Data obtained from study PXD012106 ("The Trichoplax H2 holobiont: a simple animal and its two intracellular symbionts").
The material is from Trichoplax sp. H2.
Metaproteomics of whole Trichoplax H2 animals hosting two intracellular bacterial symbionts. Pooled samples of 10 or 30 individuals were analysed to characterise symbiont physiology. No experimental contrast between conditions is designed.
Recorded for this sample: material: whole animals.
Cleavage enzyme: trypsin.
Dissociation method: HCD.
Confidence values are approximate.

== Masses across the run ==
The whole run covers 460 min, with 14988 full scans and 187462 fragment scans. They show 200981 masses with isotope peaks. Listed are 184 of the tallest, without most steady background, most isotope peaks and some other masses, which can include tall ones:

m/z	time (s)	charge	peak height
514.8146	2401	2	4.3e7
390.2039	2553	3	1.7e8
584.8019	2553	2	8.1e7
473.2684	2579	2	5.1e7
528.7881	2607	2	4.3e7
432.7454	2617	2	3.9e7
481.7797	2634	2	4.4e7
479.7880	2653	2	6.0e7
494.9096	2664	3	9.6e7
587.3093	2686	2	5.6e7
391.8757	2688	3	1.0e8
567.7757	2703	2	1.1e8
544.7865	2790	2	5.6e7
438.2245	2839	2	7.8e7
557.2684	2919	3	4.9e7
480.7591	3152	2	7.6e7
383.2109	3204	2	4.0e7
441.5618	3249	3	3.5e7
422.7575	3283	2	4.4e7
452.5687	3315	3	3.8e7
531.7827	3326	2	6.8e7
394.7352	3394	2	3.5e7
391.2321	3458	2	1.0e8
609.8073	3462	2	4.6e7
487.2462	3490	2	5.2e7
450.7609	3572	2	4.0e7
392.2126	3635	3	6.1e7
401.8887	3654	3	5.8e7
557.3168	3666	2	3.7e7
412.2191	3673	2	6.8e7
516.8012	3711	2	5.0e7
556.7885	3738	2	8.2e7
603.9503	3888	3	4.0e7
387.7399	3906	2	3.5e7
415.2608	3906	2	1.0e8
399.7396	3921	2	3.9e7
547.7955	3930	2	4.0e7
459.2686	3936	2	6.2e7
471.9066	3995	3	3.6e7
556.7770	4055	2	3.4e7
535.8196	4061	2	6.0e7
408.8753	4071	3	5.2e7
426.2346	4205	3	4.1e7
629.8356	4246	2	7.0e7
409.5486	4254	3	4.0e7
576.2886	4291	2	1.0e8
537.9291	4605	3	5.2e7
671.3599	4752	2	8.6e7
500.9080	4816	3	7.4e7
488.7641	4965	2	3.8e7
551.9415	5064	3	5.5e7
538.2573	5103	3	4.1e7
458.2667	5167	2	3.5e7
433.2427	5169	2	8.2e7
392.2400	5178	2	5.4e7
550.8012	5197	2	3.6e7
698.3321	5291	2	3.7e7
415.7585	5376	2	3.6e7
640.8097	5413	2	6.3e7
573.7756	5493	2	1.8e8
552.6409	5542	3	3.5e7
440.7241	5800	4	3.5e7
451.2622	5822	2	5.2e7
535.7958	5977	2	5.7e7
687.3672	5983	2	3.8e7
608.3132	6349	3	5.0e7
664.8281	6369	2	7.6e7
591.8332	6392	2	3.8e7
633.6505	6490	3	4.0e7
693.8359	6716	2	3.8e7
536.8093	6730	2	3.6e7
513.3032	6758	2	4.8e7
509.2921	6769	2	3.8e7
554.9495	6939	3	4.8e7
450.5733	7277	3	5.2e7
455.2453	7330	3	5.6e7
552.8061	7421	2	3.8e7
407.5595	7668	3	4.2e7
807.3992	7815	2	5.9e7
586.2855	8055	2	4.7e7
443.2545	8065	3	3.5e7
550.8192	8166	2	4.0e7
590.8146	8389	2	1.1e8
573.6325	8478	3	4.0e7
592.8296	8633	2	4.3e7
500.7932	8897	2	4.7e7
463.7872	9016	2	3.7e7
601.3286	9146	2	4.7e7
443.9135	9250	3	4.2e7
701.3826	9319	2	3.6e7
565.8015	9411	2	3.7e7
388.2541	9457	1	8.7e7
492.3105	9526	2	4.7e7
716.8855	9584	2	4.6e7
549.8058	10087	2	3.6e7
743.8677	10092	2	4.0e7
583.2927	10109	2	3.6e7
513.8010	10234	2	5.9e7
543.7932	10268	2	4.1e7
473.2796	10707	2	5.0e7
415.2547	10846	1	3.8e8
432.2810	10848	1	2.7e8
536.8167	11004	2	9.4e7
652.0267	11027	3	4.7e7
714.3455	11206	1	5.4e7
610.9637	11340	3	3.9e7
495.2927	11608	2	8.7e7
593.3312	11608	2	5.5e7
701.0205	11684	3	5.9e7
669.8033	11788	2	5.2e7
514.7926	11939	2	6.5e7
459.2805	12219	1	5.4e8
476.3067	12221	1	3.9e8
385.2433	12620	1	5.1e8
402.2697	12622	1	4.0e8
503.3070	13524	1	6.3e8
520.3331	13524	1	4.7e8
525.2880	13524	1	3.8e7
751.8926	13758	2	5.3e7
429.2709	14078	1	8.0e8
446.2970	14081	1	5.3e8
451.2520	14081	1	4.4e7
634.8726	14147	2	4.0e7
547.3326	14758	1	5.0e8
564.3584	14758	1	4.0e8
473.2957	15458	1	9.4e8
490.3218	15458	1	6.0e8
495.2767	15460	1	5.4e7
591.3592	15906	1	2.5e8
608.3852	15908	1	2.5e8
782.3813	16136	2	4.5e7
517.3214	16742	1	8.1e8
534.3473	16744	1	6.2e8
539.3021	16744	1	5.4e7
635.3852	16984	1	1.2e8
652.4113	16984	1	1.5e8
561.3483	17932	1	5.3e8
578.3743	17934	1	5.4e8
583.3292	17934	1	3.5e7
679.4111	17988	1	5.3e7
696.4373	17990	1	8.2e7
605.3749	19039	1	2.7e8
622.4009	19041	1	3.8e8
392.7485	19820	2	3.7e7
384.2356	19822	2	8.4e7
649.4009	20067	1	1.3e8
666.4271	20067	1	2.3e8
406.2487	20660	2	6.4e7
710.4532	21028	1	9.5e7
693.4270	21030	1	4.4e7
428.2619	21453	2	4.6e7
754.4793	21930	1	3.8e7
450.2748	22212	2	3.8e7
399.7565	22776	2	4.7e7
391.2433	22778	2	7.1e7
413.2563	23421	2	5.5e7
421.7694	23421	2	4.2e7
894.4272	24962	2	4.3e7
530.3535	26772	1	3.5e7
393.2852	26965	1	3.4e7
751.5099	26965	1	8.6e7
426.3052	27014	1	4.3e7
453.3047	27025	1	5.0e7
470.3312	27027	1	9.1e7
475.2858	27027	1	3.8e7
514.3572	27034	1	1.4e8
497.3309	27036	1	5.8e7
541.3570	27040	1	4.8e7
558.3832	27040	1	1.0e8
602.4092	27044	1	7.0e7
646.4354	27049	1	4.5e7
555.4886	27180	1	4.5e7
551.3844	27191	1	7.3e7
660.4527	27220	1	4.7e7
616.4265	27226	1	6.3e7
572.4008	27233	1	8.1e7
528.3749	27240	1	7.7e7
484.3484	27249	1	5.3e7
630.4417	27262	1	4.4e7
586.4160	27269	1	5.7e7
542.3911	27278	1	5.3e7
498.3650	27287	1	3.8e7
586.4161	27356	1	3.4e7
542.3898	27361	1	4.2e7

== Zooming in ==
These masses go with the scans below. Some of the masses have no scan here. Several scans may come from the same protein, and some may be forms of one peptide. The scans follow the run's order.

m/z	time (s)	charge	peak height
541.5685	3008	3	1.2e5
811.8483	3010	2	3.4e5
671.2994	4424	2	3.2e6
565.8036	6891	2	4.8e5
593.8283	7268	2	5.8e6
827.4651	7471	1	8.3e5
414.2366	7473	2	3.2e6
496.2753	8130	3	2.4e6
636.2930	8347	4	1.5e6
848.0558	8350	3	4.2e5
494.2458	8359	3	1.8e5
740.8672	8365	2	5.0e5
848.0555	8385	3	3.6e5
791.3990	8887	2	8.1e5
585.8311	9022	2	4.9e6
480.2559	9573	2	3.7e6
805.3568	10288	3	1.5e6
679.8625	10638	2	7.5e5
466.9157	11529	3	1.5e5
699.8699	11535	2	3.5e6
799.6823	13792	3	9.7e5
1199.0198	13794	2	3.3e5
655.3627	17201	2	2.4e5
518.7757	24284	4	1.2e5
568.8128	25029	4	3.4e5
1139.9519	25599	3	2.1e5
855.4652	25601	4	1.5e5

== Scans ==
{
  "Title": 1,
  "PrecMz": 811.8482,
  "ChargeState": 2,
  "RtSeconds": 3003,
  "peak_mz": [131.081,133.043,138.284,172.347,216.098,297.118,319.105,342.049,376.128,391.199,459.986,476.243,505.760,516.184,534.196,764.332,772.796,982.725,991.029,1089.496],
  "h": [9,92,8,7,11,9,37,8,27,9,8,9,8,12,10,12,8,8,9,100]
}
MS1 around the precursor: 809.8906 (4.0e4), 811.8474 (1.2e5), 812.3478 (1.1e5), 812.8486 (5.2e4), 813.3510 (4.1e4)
Top candidate: SAC[Carbamidomethyl]SQPDIC[Carbamidomethyl]QNQSK
Confidence: 0.90
From: TIP41-like protein (TRIADDRAFT_56416, B3RY27, Trichoplax adhaerens)
Peak labels: y4 476.243; y6 764.332; y9 1089.496; b3 319.105; b5 534.196; b5-H2O 516.184; a2 131.081; SQ internal 216.098; C[Carbamidomethyl]SQ internal 376.128; imm C(cam) 133.043

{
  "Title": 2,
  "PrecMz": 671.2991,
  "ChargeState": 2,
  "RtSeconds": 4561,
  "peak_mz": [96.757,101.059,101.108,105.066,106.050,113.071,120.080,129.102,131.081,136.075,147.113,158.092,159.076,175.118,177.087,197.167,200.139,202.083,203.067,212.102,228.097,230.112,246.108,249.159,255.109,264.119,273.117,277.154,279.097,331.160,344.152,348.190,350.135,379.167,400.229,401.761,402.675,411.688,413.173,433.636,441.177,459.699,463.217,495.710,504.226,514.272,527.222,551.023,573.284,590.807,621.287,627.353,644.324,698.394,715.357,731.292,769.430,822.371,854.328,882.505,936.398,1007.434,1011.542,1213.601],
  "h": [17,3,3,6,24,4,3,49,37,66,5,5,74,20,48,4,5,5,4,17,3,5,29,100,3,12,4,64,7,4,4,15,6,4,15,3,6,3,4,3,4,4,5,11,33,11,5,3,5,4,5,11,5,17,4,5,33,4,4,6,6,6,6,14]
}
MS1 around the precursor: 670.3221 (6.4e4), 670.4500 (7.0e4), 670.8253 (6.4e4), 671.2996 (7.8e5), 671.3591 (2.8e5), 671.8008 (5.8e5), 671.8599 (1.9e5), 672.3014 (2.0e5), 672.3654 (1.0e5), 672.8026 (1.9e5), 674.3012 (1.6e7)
Top candidate: IYADSANSNAASAS
Confidence: 0.99
From: DUF4440 domain-containing protein (TRIADDRAFT_63889, B3RW04, Trichoplax adhaerens)
Peak labels: y1 106.050; y2 177.087; y3 264.119; b2 277.154; b3 348.190; b4 463.217; b6 621.287; b8 822.371; b9 936.398; b10 1007.434; y2-H2O 159.076; y3-H2O 246.108; a2 249.159; NS internal 202.083; DS internal 203.067; AAS-H2O internal 212.102; AAS internal 230.112; SAN-H2O internal 255.109; SAN internal 273.117; YAD internal 350.135; imm Y 136.075
Probable second peptide in the scan: KSDELAAINPQR, charge 2, m/z 671.36; its peaks: y1 175.118; b3 331.160; y3 400.229; y4 514.272; b5 573.284; y5 627.353; b6 644.324; y6 698.394; b7 715.357; y7 769.430

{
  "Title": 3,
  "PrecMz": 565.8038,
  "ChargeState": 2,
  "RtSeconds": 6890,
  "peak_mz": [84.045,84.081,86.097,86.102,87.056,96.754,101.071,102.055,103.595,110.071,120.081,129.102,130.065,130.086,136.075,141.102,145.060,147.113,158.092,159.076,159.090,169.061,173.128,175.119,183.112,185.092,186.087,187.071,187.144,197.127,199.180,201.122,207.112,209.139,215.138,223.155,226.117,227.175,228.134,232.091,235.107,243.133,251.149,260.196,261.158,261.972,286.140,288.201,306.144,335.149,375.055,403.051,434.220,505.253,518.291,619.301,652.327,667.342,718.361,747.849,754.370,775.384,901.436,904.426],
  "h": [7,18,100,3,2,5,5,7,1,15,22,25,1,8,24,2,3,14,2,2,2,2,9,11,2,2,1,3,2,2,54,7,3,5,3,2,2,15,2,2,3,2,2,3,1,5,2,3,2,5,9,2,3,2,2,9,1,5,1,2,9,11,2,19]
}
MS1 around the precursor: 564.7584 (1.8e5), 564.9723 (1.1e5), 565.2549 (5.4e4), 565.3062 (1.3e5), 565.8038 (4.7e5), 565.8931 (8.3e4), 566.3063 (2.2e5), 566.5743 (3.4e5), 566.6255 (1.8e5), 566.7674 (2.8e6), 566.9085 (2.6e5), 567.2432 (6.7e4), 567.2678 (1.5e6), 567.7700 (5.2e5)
Top candidate: LIEGVNAVC[Carbamidomethyl]R
Confidence: 0.99
From: Tektin (TRIADDRAFT_53458, B3RPA0, Trichoplax adhaerens)
Peak labels: y1 175.119; y2 335.149; y3 434.220; y4 505.253; y5 619.301; y6 718.361; y7 775.384; y8 904.426; b2 227.175; y1-NH3 158.092; a2 199.180; EG-CO internal 159.076; EG-H2O internal 169.061; NA internal 186.087; EG internal 187.071; IE-CO internal 215.138; IE internal 243.133; EGV internal 286.140; imm E-H2O 84.045; imm L/I 86.097; imm N 87.056; imm E 102.055
Probable second peptide in the scan: SGSFSSYELR, charge 2, m/z 566.77; its peaks: b2 145.060; b3 232.091; y2 288.201; y5 667.342; y6 754.370; y7 901.436

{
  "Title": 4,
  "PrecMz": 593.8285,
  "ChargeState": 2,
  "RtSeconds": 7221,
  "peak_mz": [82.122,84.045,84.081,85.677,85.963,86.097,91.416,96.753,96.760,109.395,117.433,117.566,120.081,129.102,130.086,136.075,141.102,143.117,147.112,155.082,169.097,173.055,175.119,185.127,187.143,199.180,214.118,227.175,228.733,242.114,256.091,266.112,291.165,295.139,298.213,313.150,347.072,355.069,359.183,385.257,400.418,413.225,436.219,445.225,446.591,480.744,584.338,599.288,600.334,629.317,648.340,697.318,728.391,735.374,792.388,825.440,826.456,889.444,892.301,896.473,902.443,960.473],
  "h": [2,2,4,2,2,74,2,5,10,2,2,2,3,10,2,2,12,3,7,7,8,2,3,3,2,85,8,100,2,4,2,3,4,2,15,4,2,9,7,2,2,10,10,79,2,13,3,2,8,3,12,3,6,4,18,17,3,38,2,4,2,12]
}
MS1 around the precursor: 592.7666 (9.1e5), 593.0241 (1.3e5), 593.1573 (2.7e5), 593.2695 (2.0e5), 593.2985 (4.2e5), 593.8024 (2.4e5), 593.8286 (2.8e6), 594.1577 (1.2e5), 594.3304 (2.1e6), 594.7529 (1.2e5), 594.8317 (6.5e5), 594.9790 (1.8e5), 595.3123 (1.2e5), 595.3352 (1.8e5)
Top candidate: ILAPGSPM[Oxidation]ISGK
Confidence: 0.99
From: DUF4440 domain-containing protein (TRIADDRAFT_63889, B3RW04, Trichoplax adhaerens)
Peak labels: y1 147.112; y3 291.165; y6 648.340; y7 735.374; y8 792.388; y9 889.444; y9++ 445.225; y10 960.473; y10++ 480.744; b2 227.175; b3 298.213; y1-H2O 129.102; y1-NH3 130.086; y6-CH4SO 584.338; y7-H2O++ 359.183; y8-CH4SO 728.391; y9-CH4SO 825.440; y9-CH4SO++ 413.225; y9-H2O++ 436.219; a2 199.180; AP-CO internal 141.102; PG internal 155.082; AP internal 169.097; LA internal 185.127; PGS internal 242.114; APGS internal 313.150; PGSPM[Oxidation]I internal 599.288; imm K-NH3 84.081; imm L/I 86.097

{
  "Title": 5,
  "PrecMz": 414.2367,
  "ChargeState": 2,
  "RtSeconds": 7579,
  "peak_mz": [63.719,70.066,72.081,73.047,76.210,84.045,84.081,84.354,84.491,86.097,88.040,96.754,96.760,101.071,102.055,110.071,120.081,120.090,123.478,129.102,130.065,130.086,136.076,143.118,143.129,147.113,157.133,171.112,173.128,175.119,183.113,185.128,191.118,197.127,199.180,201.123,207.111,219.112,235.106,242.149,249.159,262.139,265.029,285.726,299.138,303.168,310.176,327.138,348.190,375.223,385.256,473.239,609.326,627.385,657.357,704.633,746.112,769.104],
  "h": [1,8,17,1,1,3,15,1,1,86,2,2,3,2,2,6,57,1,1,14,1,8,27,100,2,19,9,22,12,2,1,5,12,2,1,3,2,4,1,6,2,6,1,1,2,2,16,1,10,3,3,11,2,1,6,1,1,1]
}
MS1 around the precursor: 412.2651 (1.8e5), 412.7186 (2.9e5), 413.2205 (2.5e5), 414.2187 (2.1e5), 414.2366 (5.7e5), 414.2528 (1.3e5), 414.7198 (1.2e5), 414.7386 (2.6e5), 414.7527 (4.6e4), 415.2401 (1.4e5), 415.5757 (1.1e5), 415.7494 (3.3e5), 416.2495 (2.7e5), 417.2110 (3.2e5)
Top candidate: GLALYYK
Confidence: 0.95
From: DUF4440 domain-containing protein (TRIADDRAFT_63889, B3RW04, Trichoplax adhaerens)
Peak labels: y1 147.113; y2 310.176; y3 473.239; y5 657.357; b2 171.112; b3 242.149; y1-H2O 129.102; y1-NH3 130.086; a2 143.118; LA-CO internal 157.133; LA internal 185.128; ALY internal 348.190; imm K-NH3 84.081; imm L/I 86.097; imm Y 136.076

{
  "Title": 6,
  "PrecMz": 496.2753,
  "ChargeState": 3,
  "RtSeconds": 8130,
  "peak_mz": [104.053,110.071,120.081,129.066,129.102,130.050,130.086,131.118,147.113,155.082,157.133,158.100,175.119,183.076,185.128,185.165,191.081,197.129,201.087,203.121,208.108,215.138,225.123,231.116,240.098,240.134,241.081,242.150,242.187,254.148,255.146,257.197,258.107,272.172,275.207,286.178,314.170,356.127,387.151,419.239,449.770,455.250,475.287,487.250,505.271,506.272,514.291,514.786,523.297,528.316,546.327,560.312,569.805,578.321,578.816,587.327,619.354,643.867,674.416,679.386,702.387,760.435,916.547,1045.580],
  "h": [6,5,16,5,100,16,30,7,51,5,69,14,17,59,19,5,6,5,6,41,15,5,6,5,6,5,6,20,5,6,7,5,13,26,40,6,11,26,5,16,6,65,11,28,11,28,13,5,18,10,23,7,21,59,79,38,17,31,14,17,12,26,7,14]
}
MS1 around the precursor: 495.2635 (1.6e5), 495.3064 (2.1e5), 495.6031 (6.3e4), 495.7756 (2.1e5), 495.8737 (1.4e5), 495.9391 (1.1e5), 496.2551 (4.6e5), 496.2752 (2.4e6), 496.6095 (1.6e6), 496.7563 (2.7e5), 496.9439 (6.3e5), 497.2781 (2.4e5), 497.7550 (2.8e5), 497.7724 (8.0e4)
Top candidate: [Acetyl]-SALQEEIKAAEKK
Confidence: 0.99
From: DUF4440 domain-containing protein (TRIADDRAFT_63889, B3RW04, Trichoplax adhaerens)
Peak labels: y1 147.113; y2 275.207; y4 475.287; y5 546.327; y6 674.416; y8 916.547; y9 1045.580; y9++ 523.297; y10++ 587.327; y11++ 643.867; y12++ 679.386; b1 130.050; b2 201.087; b3 314.170; y1-H2O 129.102; y1-NH3 130.086; y2-H2O 257.197; y5-H2O 528.316; y8-H2O++ 449.770; y9-H2O++ 514.291; y9-NH3++ 514.786; y10-H2O++ 578.321; y10-NH3++ 578.816; b2-H2O 183.076; a3 286.178; AL-CO internal 157.133; AL internal 185.128; QE-H2O internal 240.098; LQ internal 242.150; IK internal 242.187; QE internal 258.107; QEE internal 387.151

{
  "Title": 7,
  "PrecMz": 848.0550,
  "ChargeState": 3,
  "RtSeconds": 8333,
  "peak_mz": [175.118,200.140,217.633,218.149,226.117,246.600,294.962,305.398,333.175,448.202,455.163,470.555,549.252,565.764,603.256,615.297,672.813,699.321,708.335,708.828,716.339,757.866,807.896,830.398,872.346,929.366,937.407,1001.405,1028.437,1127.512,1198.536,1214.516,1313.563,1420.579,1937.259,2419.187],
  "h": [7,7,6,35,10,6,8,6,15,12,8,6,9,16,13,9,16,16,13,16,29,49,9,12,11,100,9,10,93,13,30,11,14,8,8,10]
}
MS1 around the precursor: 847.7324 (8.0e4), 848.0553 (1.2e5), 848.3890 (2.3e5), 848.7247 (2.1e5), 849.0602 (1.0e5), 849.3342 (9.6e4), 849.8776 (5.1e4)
Top candidate: KC[Carbamidomethyl]NEAINKGDVDAVVGC[Carbamidomethyl]YTDDAK
Confidence: 0.99
From: DUF4440 domain-containing protein (TRIADDRAFT_63889, B3RW04, Trichoplax adhaerens)
Peak labels: y2 218.149; y3 333.175; y4 448.202; y5 549.252; y7 872.346; y8 929.366; y9 1028.437; y10 1127.512; y11 1198.536; y12 1313.563; b5 603.256; b6 716.339; b10++ 565.764; b11++ 615.297; b12++ 672.813; b13++ 708.335; b14++ 757.866; y2-H2O 200.140; b6-NH3 699.321

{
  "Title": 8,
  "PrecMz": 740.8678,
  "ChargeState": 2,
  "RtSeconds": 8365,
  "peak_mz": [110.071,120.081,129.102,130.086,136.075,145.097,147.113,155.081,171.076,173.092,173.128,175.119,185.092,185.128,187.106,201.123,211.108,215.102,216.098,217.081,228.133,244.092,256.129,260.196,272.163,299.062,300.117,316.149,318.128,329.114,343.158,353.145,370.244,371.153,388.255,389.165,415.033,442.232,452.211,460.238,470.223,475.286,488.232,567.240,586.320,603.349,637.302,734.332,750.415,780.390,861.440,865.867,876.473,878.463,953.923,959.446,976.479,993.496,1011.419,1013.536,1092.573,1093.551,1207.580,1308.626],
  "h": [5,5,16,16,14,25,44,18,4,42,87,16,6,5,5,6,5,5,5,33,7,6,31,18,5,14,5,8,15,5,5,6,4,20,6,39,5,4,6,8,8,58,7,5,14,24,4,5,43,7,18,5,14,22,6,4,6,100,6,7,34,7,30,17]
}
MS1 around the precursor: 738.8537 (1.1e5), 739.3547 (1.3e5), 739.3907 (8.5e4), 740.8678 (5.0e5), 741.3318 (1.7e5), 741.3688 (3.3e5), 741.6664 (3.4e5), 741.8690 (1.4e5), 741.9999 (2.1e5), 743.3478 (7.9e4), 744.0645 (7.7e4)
Top candidate: ATTDVDQFQSQLK
Confidence: 0.99
From: Uncharacterized protein (TRIADDRAFT_51365, B3RIT9, Trichoplax adhaerens)
Peak labels: y1 147.113; y2 260.196; y3 388.255; y4 475.286; y5 603.349; y6 750.415; y7 878.463; y8 993.496; y9 1092.573; y10 1207.580; y11 1308.626; b2 173.092; b4 389.165; b5 488.232; y1-H2O 129.102; y1-NH3 130.086; y3-H2O 370.244; y5-NH3 586.320; y7-NH3 861.440; y8-NH3 976.479; b2-H2O 155.081; b3-H2O 256.129; b4-H2O 371.153; b5-H2O 470.223; a2 145.097; a5 460.238; DV-CO internal 187.106; DV internal 215.102; QS internal 216.098; TD internal 217.081; DQ internal 244.092; TTD-H2O internal 300.117; TDV internal 316.149; TTD internal 318.128; VDQ internal 343.158; imm F 120.081

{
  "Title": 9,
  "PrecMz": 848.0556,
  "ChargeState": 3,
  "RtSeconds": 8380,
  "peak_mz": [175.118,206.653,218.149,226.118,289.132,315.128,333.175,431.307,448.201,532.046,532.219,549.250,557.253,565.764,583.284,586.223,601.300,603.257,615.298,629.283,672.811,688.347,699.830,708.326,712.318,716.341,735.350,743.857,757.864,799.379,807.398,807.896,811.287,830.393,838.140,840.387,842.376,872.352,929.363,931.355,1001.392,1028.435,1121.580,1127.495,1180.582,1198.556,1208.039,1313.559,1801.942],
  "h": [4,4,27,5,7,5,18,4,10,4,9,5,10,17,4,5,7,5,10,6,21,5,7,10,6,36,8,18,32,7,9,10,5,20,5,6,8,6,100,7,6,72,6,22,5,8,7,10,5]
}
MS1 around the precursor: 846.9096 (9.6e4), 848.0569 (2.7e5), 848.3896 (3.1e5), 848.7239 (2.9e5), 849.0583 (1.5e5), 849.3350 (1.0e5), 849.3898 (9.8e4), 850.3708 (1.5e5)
Same precursor as scan 7. Recurring here: that scan's y4, y5, y7, y8, y9, y10, y11 and y12.
Top candidate: KC[Carbamidomethyl]NEAINKGDVDAVVGC[Carbamidomethyl]YTDDAK
Confidence: 0.99
From: DUF4440 domain-containing protein (TRIADDRAFT_63889, B3RW04, Trichoplax adhaerens)
Peak labels: y2 218.149; y3 333.175; y4 448.201; y5 549.250; y6 712.318; y7 872.352; y8 929.363; y9 1028.435; y10 1127.495; y11 1198.556; y12 1313.559; b2 289.132; b4 532.219; b5 603.257; b6 716.341; b7 830.393; b10++ 565.764; b11++ 615.298; b12++ 672.811; b13++ 708.326; b14++ 757.864; b15++ 807.398; b5-NH3 586.223; b10-NH3++ 557.253; precursor-NH3+++ 842.376; NEA internal 315.128; b15++ iso1 807.896

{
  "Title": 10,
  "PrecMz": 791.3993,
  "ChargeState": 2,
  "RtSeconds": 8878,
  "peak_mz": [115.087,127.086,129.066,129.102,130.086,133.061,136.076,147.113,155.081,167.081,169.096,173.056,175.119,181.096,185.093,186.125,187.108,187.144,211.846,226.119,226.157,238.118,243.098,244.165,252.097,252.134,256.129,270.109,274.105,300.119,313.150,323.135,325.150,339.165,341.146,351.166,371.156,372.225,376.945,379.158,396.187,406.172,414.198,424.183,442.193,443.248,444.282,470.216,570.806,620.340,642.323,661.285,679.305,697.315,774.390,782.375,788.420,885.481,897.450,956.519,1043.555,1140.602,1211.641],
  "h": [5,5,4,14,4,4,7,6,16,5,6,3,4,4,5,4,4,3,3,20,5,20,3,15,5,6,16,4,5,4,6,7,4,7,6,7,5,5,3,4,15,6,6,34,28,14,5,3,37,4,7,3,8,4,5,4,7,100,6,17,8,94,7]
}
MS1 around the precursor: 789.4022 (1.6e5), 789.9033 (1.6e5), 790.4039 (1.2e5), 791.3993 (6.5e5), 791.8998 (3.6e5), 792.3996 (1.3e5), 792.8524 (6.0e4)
Top candidate: TDGPAPSAPPATFGAPK
Confidence: 0.99
From: Uncharacterized protein (ORF677, Q1AGW3, Trichoplax adhaerens)
Peak labels: y1 147.113; y2 244.165; y4 372.225; y6 620.340; y9 885.481; y9++ 443.248; y10 956.519; y11 1043.555; y12 1140.602; y12++ 570.806; y13 1211.641; b3 274.105; b4 371.156; b5 442.193; b8 697.315; y1-H2O 129.102; y1-NH3 130.086; y2-H2O 226.157; b5-H2O 424.183; b8-H2O 679.305; a5 414.198; GP-CO internal 127.086; GA internal 129.066; GP internal 155.081; PS-H2O internal 167.081; PA internal 169.096; DG internal 173.056; PS internal 185.093; GPA internal 226.119; APS-H2O internal 238.118; APS internal 256.129; DGP internal 270.109; DGPA internal 341.146

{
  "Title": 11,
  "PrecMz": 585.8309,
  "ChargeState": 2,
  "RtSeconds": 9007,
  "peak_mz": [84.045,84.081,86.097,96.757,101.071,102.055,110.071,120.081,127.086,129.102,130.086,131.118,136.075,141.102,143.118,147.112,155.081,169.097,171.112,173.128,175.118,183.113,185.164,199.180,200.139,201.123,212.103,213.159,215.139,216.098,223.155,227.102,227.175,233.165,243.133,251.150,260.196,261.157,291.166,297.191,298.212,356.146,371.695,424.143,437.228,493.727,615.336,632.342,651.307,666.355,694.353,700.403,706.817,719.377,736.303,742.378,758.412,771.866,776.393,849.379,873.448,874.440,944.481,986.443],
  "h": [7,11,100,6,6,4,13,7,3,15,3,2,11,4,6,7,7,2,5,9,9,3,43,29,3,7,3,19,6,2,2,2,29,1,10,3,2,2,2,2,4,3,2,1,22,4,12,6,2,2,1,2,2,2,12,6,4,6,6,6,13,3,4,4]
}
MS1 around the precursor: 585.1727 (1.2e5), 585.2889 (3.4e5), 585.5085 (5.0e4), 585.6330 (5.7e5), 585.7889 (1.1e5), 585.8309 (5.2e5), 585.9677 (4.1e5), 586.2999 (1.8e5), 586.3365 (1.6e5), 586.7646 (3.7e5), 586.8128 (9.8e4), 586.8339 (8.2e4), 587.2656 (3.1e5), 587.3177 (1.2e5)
Relative to scan 4, the neutral mass is about 16.00 Da lighter. The peaks in common include that scan's b2, b3, y1 and y3. Moved by the same mass, divided by the ion's charge: that scan's y6 to 632.342, y7 to 719.377, y8 to 776.393, y9 to 873.448, y9++ to 437.228.
Top candidate: ILAPGSPMISGK
Confidence: 0.99
From: DUF4440 domain-containing protein (TRIADDRAFT_63889, B3RW04, Trichoplax adhaerens)
Peak labels: y1 147.112; y3 291.166; y6 632.342; y7 719.377; y8 776.393; y9 873.448; y9++ 437.228; y10 944.481; b2 227.175; b3 298.212; y1-H2O 129.102; y1-NH3 130.086; a2 199.180; PG-CO internal 127.086; AP-CO internal 141.102; PG internal 155.081; AP internal 169.097; IS-CO internal 173.128; IS-H2O internal 183.113; IS internal 201.123; imm K-NH3 84.081; imm L/I 86.097

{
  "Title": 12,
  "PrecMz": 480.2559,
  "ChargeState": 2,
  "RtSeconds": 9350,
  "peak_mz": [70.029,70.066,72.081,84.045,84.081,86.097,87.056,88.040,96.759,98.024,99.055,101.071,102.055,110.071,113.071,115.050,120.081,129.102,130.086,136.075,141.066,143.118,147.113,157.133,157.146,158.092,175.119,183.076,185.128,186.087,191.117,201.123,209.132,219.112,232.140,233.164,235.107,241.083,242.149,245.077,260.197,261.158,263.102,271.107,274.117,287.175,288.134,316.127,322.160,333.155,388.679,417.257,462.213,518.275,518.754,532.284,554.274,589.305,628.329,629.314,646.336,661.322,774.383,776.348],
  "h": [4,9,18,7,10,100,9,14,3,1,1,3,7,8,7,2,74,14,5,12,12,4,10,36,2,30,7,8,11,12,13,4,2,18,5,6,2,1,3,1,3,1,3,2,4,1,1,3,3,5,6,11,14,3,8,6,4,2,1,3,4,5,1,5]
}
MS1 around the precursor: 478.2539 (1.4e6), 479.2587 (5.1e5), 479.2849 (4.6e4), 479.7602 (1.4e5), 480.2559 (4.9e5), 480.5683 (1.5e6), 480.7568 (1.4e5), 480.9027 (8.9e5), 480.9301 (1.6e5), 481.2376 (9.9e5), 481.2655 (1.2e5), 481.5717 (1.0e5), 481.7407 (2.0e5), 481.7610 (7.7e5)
Top candidate: [Acetyl]-SALQEEIK
Confidence: 0.99
From: DUF4440 domain-containing protein (TRIADDRAFT_63889, B3RW04, Trichoplax adhaerens)
Peak labels: y1 147.113; y2 260.197; y4 518.275; y5 646.336; y1-H2O 129.102; y1-NH3 130.086; y5-H2O 628.329; y5-NH3 629.314; b2-H2O 183.076; a1 102.055; imm E-H2O 84.045; imm K-NH3 84.081; imm L/I 86.097; imm Q 101.071
Probable second peptide in the scan: NAFALFDEDGKGR, charge 3, m/z 480.57; its peaks: y1 175.119; b2 186.087; y2 232.140; b3 333.155; y4 417.257; y5 532.284; y6 661.322; y7 776.348

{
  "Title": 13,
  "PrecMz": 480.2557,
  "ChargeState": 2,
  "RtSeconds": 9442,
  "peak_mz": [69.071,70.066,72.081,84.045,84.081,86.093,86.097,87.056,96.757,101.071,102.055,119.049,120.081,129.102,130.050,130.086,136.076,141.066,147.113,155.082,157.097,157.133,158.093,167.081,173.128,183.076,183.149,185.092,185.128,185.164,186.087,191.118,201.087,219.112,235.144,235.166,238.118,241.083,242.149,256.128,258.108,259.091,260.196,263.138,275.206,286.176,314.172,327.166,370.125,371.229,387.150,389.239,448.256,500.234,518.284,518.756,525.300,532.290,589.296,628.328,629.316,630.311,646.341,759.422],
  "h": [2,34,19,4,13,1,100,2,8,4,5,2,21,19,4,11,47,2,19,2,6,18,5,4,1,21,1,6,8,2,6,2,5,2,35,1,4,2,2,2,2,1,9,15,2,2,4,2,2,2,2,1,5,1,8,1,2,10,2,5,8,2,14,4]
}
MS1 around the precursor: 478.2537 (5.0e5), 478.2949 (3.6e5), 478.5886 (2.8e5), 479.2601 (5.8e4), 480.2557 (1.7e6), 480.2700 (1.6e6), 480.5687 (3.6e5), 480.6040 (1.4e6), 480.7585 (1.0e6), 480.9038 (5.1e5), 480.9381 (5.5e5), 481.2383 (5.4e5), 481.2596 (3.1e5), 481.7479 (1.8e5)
The same precursor as scan 12, but 2 min later. Shared peaks include that scan's y1, y2, y4 and y5.
Top candidate: [Acetyl]-SALQEEIK
Confidence: 0.99
From: DUF4440 domain-containing protein (TRIADDRAFT_63889, B3RW04, Trichoplax adhaerens)
Peak labels: y1 147.113; y2 260.196; y3 389.239; y4 518.284; y5 646.341; y6 759.422; b1 130.050; b2 201.087; b3 314.172; y1-H2O 129.102; y1-NH3 130.086; y3-H2O 371.229; y5-H2O 628.328; y5-NH3 629.316; b2-H2O 183.076; a1 102.055; a3 286.176; QEE internal 387.150; LQEE internal 500.234; imm E-H2O 84.045; imm K-NH3 84.081; imm L/I 86.097; imm Q 101.071

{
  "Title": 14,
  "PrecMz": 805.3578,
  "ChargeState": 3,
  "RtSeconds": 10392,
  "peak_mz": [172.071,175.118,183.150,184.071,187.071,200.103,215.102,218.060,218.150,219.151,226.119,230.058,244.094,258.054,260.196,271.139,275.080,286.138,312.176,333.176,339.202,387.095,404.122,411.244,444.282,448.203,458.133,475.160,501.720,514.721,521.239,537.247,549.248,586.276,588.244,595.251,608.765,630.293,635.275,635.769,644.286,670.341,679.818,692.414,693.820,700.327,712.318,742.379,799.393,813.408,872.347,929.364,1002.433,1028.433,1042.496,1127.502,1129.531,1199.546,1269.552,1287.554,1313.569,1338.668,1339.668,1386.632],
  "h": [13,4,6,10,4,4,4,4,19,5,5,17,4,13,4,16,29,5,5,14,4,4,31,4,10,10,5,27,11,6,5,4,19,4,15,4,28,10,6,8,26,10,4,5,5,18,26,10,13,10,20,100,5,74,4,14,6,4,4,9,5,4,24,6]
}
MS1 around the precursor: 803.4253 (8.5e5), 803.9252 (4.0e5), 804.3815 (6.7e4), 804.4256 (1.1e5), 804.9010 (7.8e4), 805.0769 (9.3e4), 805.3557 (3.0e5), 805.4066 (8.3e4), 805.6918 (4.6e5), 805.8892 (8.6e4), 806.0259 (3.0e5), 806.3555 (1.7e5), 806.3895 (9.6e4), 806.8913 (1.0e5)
Against scan 7, the neutral mass is about 128.09 Da lighter. Shared peaks include that scan's y3, y4, y5, y7, y8, y9, y10 and y12. Shifted by that mass, divided by the ion's charge: that scan's b5 to 475.160 (b4 here), b6 to 588.244 (b5 here), b10++ to 501.720 (b9++ here), b12++ to 608.765 (b11++ here), b13++ to 644.286 (b12++ here).
Top candidate: C[Carbamidomethyl]NEAINKGDVDAVVGC[Carbamidomethyl]YTDDAK
Confidence: 0.99
From: DUF4440 domain-containing protein (TRIADDRAFT_63889, B3RW04, Trichoplax adhaerens)
Peak labels: y2 218.150; y3 333.176; y4 448.203; y5 549.248; y6 712.318; y7 872.347; y8 929.364; y9 1028.433; y9++ 514.721; y10 1127.502; y12 1313.569; b2 275.080; b3 404.122; b4 475.160; b5 588.244; b9 1002.433; b9++ 501.720; b11++ 608.765; b12 1287.554; b12++ 644.286; b13 1386.632; b13++ 693.820; b2-NH3 258.054; b3-NH3 387.095; b4-NH3 458.133; b12-H2O 1269.552; b12-H2O++ 635.275; b12-NH3++ 635.769; DA internal 187.071; DV internal 215.102; GC[Carbamidomethyl] internal 218.060; NE internal 244.094; VDA internal 286.138

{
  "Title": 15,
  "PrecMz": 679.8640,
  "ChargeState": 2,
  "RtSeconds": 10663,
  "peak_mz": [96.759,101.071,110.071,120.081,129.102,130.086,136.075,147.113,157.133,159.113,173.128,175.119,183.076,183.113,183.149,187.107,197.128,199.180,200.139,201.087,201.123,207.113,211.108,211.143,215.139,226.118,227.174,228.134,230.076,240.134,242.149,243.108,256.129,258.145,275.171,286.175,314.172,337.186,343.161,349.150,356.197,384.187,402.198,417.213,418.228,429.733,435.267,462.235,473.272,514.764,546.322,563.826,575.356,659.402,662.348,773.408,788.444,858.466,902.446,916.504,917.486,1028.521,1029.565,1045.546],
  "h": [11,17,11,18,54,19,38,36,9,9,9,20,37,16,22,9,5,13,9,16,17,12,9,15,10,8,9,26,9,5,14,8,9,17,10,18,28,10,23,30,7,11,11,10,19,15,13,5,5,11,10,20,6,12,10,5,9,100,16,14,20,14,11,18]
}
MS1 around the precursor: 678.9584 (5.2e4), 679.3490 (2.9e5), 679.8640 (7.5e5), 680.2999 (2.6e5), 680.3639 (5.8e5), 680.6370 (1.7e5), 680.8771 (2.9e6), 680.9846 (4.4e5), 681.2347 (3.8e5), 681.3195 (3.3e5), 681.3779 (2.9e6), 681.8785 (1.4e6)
Against scan 6, the neutral mass is about 128.09 Da lighter. Shared peaks include scan 6's b2, b3 and y1. Moved by the same mass: that scan's y5 to 418.228 (y4 here), y6 to 546.322 (y5 here), y8 to 788.444 (y7 here), y9 to 917.486 (y8 here).
Top candidate: [Acetyl]-SALQEEIKAAEK
Confidence: 0.99
From: DUF4440 domain-containing protein (TRIADDRAFT_63889, B3RW04, Trichoplax adhaerens)
Peak labels: y1 147.113; y4 418.228; y5 546.322; y6 659.402; y7 788.444; y8 917.486; y9 1045.546; b2 201.087; b3 314.172; y1-H2O 129.102; y1-NH3 130.086; y2-H2O 258.145; y9-NH3 1028.521; y9-NH3++ 514.764; b2-H2O 183.076; a3 286.175; imm Q 101.071

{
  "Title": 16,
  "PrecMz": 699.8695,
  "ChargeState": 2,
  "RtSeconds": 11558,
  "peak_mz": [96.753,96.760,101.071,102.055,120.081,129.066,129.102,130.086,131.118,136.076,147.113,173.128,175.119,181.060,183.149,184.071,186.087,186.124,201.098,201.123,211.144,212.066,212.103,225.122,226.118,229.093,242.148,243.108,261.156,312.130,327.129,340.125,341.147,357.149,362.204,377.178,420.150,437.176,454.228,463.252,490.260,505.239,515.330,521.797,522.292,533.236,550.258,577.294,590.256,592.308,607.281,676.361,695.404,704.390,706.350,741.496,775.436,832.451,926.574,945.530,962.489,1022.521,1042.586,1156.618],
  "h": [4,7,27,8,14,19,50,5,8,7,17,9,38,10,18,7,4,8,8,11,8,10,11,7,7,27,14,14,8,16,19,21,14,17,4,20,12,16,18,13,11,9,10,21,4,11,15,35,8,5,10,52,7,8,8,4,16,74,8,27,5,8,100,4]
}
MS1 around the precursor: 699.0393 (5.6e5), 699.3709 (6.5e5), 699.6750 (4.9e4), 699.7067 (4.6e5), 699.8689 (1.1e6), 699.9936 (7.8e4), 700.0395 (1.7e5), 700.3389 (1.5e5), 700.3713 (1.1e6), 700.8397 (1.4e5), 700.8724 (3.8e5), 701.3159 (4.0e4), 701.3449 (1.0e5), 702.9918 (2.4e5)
Top candidate: GANNPLGVVSLSDR
Confidence: 0.99
From: Cytochrome b (mt:Cyt-b, Q1AGX7, Trichoplax adhaerens)
Peak labels: y1 175.119; y3 377.178; y4 490.260; y5 577.294; y6 676.361; y7 775.436; y8 832.451; y9 945.530; y10 1042.586; y10++ 521.797; y11 1156.618; b2 129.066; b3 243.108; b4 357.149; b4-NH3 340.125; b5-NH3 437.176; b6-NH3 550.258; b7-NH3 607.281; b8-NH3 706.350; a2 101.071; SL-CO internal 173.128; PL-CO internal 183.149; AN internal 186.087; NN-CO internal 201.098; SL internal 201.123; PL internal 211.144; NP internal 212.103; NN internal 229.093

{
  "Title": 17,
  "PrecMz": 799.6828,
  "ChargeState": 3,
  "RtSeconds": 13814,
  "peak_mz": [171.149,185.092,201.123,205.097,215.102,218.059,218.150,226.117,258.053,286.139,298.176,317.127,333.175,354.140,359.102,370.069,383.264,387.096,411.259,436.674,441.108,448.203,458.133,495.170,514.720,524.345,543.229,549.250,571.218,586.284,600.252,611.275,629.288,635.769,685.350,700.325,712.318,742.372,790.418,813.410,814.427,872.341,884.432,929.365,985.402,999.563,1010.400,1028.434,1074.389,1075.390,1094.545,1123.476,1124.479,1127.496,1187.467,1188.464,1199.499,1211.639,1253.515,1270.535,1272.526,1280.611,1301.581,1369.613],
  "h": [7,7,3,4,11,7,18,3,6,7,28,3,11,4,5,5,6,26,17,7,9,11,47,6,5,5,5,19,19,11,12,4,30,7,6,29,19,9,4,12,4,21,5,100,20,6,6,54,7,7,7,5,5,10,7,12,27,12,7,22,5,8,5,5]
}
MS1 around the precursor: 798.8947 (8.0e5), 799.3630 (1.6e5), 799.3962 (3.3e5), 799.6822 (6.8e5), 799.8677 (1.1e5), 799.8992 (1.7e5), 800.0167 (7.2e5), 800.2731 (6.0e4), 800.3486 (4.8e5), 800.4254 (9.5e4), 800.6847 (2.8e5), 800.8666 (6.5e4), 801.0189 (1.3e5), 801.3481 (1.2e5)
Against scan 14, this peptide measures about 17.03 Da lighter. The peaks in common include that scan's y4, y5, y6, y7, y8, y9, y9++ and y10. Shifted by that mass: that scan's b2 to 258.053, b3 to 387.096, b4 to 458.133, b5 to 571.218, b9 to 985.402.
Top candidate: C[Pyro-carbamidomethyl]NEAINKGDVDAVVGC[Carbamidomethyl]YTDDAK
Confidence: 0.70
From: DUF4440 domain-containing protein (TRIADDRAFT_63889, B3RW04, Trichoplax adhaerens), if the peptide is right
Peak labels: y2 218.150; y3 333.175; y4 448.203; y5 549.250; y6 712.318; y7 872.341; y7++ 436.674; y8 929.365; y9 1028.434; y9++ 514.720; y10 1127.496; b2 258.053; b3 387.096; b4 458.133; b5 571.218; b9 985.402; b11 1199.499; b11++ 600.252; b12 1270.535; b12++ 635.769; b13 1369.613; y2-NH3 201.123; b3-NH3 370.069; b4-NH3 441.108; b12-NH3 1253.515; a3 359.102; DV internal 215.102; GC[Carbamidomethyl] internal 218.059; VDA internal 286.139; VGC[Carbamidomethyl] internal 317.127; YTDD internal 495.170

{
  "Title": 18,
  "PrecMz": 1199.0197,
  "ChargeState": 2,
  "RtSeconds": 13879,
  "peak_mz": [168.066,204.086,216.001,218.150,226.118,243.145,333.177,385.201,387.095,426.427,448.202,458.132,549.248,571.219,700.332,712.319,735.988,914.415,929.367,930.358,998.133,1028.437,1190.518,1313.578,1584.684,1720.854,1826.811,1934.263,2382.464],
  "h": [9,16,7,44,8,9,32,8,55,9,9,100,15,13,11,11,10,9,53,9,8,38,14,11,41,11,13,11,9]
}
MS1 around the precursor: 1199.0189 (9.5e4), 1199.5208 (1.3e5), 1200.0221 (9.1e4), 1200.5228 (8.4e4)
Against scan 14, this peptide measures about 17.03 Da lighter. Recurring here: that scan's y2, y3, y4, y5, y6, y8, y9 and y12. Moved by the same mass: that scan's b3 to 387.095, b4 to 458.132, b5 to 571.219.
Top candidate: C[Carbamidomethyl]N[Ammonia-loss]EAINKGDVDAVVGC[Carbamidomethyl]YTDDAK
Confidence: 0.75
From: DUF4440 domain-containing protein (TRIADDRAFT_63889, B3RW04, Trichoplax adhaerens), if the peptide is right
Peak labels: y2 218.150; y3 333.177; y4 448.202; y5 549.248; y6 712.319; y8 929.367; y9 1028.437; y12 1313.578; y15 1584.684; y17 1826.811; b3 387.095; b4 458.132; b5 571.219; precursor-NH3++ 1190.518; NK internal 243.145

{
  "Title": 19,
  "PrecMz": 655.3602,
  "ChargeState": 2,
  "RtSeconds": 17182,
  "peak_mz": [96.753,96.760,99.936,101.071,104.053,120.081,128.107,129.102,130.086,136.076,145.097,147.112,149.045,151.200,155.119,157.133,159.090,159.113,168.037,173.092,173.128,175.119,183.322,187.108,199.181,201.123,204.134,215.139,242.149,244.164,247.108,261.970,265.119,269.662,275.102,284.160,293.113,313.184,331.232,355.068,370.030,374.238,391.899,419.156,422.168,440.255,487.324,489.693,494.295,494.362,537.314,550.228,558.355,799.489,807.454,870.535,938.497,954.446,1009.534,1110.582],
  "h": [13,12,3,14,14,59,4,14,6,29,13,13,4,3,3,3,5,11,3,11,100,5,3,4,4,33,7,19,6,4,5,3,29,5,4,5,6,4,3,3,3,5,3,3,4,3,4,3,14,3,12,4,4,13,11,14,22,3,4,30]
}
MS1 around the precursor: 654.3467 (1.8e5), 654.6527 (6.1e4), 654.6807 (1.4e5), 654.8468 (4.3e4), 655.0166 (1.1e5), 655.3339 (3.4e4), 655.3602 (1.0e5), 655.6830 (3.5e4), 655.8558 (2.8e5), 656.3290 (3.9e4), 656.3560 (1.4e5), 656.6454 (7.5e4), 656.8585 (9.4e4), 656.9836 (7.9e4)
Top candidate: EYFAGLAALGIGK
Confidence: 0.99
From: DUF4440 domain-containing protein (TRIADDRAFT_63889, B3RW04, Trichoplax adhaerens)
Peak labels: y1 147.112; y2 204.134; y4 374.238; y5 487.324; y6 558.355; y9 799.489; y10 870.535; b2 293.113; y1-H2O 129.102; y1-NH3 130.086; y2-NH3 187.108; b2-H2O 275.102; b3-H2O 422.168; b5-H2O 550.228; a2 265.119; AGL internal 242.149; AGLA internal 313.184; imm F 120.081; imm Y 136.076
Probable second peptide in the scan: TVTAMDVVYALK, charge 2, m/z 655.86; its peaks: b2 201.123; y3 331.232; y4 494.295; y7 807.454; y8 938.497; y9 1009.534; y10 1110.582

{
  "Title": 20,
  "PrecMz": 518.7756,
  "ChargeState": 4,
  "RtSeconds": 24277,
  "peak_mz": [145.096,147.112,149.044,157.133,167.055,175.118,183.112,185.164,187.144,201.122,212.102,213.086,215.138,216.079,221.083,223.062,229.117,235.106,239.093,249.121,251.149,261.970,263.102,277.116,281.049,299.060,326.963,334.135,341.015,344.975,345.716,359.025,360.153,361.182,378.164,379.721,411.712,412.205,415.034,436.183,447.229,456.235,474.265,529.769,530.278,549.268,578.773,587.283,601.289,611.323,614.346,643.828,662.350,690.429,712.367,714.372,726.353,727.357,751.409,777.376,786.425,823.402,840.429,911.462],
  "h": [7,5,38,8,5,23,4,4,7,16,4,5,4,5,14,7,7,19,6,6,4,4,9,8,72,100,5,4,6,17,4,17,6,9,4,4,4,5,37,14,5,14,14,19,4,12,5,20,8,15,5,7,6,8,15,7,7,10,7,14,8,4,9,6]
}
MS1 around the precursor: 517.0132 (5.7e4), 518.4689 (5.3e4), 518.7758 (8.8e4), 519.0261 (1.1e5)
Top candidate: KKDIETALDFAQTHLADR
Confidence: 0.99
From: CTLH domain-containing protein (TRIADDRAFT_20201, B3RL39, Trichoplax adhaerens)
Peak labels: y1 175.118; y3 361.182; y4 474.265; y5 611.323; y6 712.367; y7 840.429; y8 911.462; y8++ 456.235; y9++ 529.769; y10++ 587.283; y11++ 643.828; b5 614.346; b7 786.425; y7-NH3 823.402; y7-H2O++ 411.712; y7-NH3++ 412.205; y8-H2O++ 447.229; y10-NH3++ 578.773; DFA internal 334.135

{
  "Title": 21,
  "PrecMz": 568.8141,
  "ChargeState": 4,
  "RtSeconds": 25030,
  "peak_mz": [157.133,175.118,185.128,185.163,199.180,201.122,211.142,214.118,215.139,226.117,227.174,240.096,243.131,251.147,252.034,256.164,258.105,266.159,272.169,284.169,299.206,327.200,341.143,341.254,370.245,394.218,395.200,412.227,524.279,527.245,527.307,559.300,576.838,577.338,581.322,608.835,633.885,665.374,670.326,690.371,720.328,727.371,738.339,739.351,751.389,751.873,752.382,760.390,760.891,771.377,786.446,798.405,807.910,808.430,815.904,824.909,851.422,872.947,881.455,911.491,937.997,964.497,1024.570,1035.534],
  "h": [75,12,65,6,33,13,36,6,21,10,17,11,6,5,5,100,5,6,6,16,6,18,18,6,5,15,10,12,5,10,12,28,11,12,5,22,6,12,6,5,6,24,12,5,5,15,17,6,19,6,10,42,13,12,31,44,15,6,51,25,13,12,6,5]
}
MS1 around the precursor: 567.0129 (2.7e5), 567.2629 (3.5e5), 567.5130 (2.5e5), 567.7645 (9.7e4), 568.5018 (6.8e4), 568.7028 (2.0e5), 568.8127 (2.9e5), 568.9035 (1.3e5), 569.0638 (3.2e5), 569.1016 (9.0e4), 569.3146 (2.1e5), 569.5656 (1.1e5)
Top candidate: AALAALLEQETHLIASIDQHK
Confidence: 0.99
From: IQ motif and ubiquitin-like domain-containing protein (TRIADDRAFT_25964, B3RXX4, Trichoplax adhaerens)
Peak labels: y2 284.169; y3 412.227; y5+++ 214.118; y6 727.371; y6+++ 243.131; y7 798.405; y8 911.491; y9 1024.570; y10++ 581.322; y13++ 760.390; y14++ 824.909; y15++ 881.455; y16++ 937.997; b3 256.164; b4 327.200; y2-H2O 266.159; y3-H2O 394.218; y3-NH3 395.200; y13-H2O++ 751.389; y13-NH3++ 751.873; y14-H2O++ 815.904; y15-NH3++ 872.947; b16-NH3++ 808.430; a4 299.206; AL-CO internal 157.133; AL internal 185.128; LL-CO internal 199.180; SI internal 201.122; LL internal 227.174; EQ-H2O internal 240.096; HL internal 251.147; EQ internal 258.105

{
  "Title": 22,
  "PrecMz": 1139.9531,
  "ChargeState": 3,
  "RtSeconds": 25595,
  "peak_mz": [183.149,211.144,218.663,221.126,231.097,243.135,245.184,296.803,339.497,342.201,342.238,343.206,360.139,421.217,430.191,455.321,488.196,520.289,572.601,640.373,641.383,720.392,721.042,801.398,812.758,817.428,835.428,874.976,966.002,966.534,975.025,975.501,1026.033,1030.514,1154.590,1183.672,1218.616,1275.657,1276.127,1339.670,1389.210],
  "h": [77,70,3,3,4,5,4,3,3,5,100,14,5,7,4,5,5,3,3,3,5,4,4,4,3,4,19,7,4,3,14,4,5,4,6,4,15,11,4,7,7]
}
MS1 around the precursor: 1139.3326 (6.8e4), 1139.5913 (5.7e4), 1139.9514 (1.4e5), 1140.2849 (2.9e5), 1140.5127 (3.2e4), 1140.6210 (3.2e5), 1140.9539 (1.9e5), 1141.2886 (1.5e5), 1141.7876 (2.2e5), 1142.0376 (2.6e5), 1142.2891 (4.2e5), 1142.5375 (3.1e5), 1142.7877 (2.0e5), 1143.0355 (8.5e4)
Top candidate: VPSHVLSDPAEIDKFLTVTEEQLEVVSLPIL
Confidence: 0.90
From: TIP41-like protein (TRIADDRAFT_56416, B3RY27, Trichoplax adhaerens)
Peak labels: y2 245.184; y3 342.238; y4 455.321; b4 421.217; b5 520.289; b7 720.392; b8 835.428; b16++ 874.976; b18++ 975.025; b21++ 1154.590; b22++ 1218.616; b24++ 1339.670; b25++ 1389.210; b8-H2O 817.428; b18-H2O++ 966.002; LP-CO internal 183.149; LP internal 211.144; TE internal 231.097; EI internal 243.135; LEV internal 342.201; TEE internal 360.139; TEEQ internal 488.196

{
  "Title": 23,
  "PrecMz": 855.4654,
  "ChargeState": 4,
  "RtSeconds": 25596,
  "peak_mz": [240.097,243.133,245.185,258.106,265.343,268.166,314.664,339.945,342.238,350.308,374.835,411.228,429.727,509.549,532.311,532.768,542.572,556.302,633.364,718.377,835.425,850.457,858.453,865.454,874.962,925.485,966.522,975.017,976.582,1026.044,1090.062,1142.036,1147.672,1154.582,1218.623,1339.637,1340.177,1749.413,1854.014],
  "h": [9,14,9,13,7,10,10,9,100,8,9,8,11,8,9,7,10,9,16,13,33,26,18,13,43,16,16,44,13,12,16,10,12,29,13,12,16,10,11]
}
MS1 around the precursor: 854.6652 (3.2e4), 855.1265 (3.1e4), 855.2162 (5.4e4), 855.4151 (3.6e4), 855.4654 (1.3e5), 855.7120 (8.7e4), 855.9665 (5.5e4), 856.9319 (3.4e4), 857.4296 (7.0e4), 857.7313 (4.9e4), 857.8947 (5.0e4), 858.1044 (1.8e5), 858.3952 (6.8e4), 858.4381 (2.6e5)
Top candidate: VPSHVLSDPAEIDKFLTVTEEQLEVVSLPIL picked at isotope +1
Confidence: 0.90
From: TIP41-like protein (TRIADDRAFT_56416, B3RY27, Trichoplax adhaerens)
Peak labels: y2 245.185; y3 342.238; b6 633.364; b8 835.425; b16++ 874.962; b17++ 925.485; b18++ 975.017; b20++ 1090.062; b21++ 1154.582; b22++ 1218.623; EQ-H2O internal 240.097; EI internal 243.133; EQ internal 258.106

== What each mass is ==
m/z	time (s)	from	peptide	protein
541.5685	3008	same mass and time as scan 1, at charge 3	SAC[Carbamidomethyl]SQPDIC[Carbamidomethyl]QNQSK	TIP41-like protein (B3RY27)
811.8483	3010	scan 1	SAC[Carbamidomethyl]SQPDIC[Carbamidomethyl]QNQSK	TIP41-like protein (B3RY27)
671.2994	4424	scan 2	IYADSANSNAASAS	DUF4440 domain-containing protein (B3RW04)
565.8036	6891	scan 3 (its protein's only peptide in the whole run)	LIEGVNAVC[Carbamidomethyl]R	Tektin (B3RPA0) (rests on one peptide)
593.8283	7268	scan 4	ILAPGSPM[Oxidation]ISGK	DUF4440 domain-containing protein (B3RW04)
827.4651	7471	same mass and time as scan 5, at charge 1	GLALYYK	DUF4440 domain-containing protein (B3RW04)
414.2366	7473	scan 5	GLALYYK	DUF4440 domain-containing protein (B3RW04)
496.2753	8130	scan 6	[Acetyl]-SALQEEIKAAEKK	DUF4440 domain-containing protein (B3RW04)
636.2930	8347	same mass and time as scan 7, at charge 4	KC[Carbamidomethyl]NEAINKGDVDAVVGC[Carbamidomethyl]YTDDAK	DUF4440 domain-containing protein (B3RW04)
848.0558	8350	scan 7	KC[Carbamidomethyl]NEAINKGDVDAVVGC[Carbamidomethyl]YTDDAK	DUF4440 domain-containing protein (B3RW04)
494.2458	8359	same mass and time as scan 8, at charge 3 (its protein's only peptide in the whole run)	ATTDVDQFQSQLK	Uncharacterized protein (B3RIT9) (rests on one peptide)
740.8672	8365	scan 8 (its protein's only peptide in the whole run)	ATTDVDQFQSQLK	Uncharacterized protein (B3RIT9) (rests on one peptide)
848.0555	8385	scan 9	KC[Carbamidomethyl]NEAINKGDVDAVVGC[Carbamidomethyl]YTDDAK	DUF4440 domain-containing protein (B3RW04)
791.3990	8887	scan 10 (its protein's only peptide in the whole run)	TDGPAPSAPPATFGAPK	ORF677 (rests on one peptide)
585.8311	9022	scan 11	ILAPGSPMISGK	DUF4440 domain-containing protein (B3RW04)
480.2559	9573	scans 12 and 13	[Acetyl]-SALQEEIK	DUF4440 domain-containing protein (B3RW04)
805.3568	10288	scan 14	C[Carbamidomethyl]NEAINKGDVDAVVGC[Carbamidomethyl]YTDDAK	DUF4440 domain-containing protein (B3RW04)
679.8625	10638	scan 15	[Acetyl]-SALQEEIKAAEK	DUF4440 domain-containing protein (B3RW04)
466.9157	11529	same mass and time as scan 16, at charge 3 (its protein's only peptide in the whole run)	GANNPLGVVSLSDR	mt:Cyt-b (rests on one peptide)
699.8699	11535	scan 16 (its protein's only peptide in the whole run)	GANNPLGVVSLSDR	mt:Cyt-b (rests on one peptide)
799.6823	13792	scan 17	C[Pyro-carbamidomethyl]NEAINKGDVDAVVGC[Carbamidomethyl]YTDDAK (uncertain)	DUF4440 domain-containing protein (B3RW04), if the peptide is right
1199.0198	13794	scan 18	C[Carbamidomethyl]N[Ammonia-loss]EAINKGDVDAVVGC[Carbamidomethyl]YTDDAK (uncertain)	DUF4440 domain-containing protein (B3RW04), if the peptide is right
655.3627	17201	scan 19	EYFAGLAALGIGK	DUF4440 domain-containing protein (B3RW04)
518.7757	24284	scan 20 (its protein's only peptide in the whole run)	KKDIETALDFAQTHLADR	CTLH domain-containing protein (B3RL39) (rests on one peptide)
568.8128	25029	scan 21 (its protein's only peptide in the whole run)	AALAALLEQETHLIASIDQHK	IQ motif and ubiquitin-like domain-containing protein (B3RXX4) (rests on one peptide)
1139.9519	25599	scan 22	VPSHVLSDPAEIDKFLTVTEEQLEVVSLPIL	TIP41-like protein (B3RY27)
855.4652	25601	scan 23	VPSHVLSDPAEIDKFLTVTEEQLEVVSLPIL picked at isotope +1	TIP41-like protein (B3RY27)

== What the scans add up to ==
- Scans 1, 22 and 23: 2 peptides of TIP41-like protein (TRIADDRAFT_56416, B3RY27, Trichoplax adhaerens). These scans cover residues 30-43 and 238-268 of its 268 residues.
- Scans 2, 4, 5, 6, 7, 9, 11, 12, 13, 14, 15 and 19: 9 peptides of DUF4440 domain-containing protein (TRIADDRAFT_63889, B3RW04, Trichoplax adhaerens). These scans cover residues 2-48, 53-65, 101-107 and 114-127 of its 127 residues. Scans 17 and 18 may belong here too.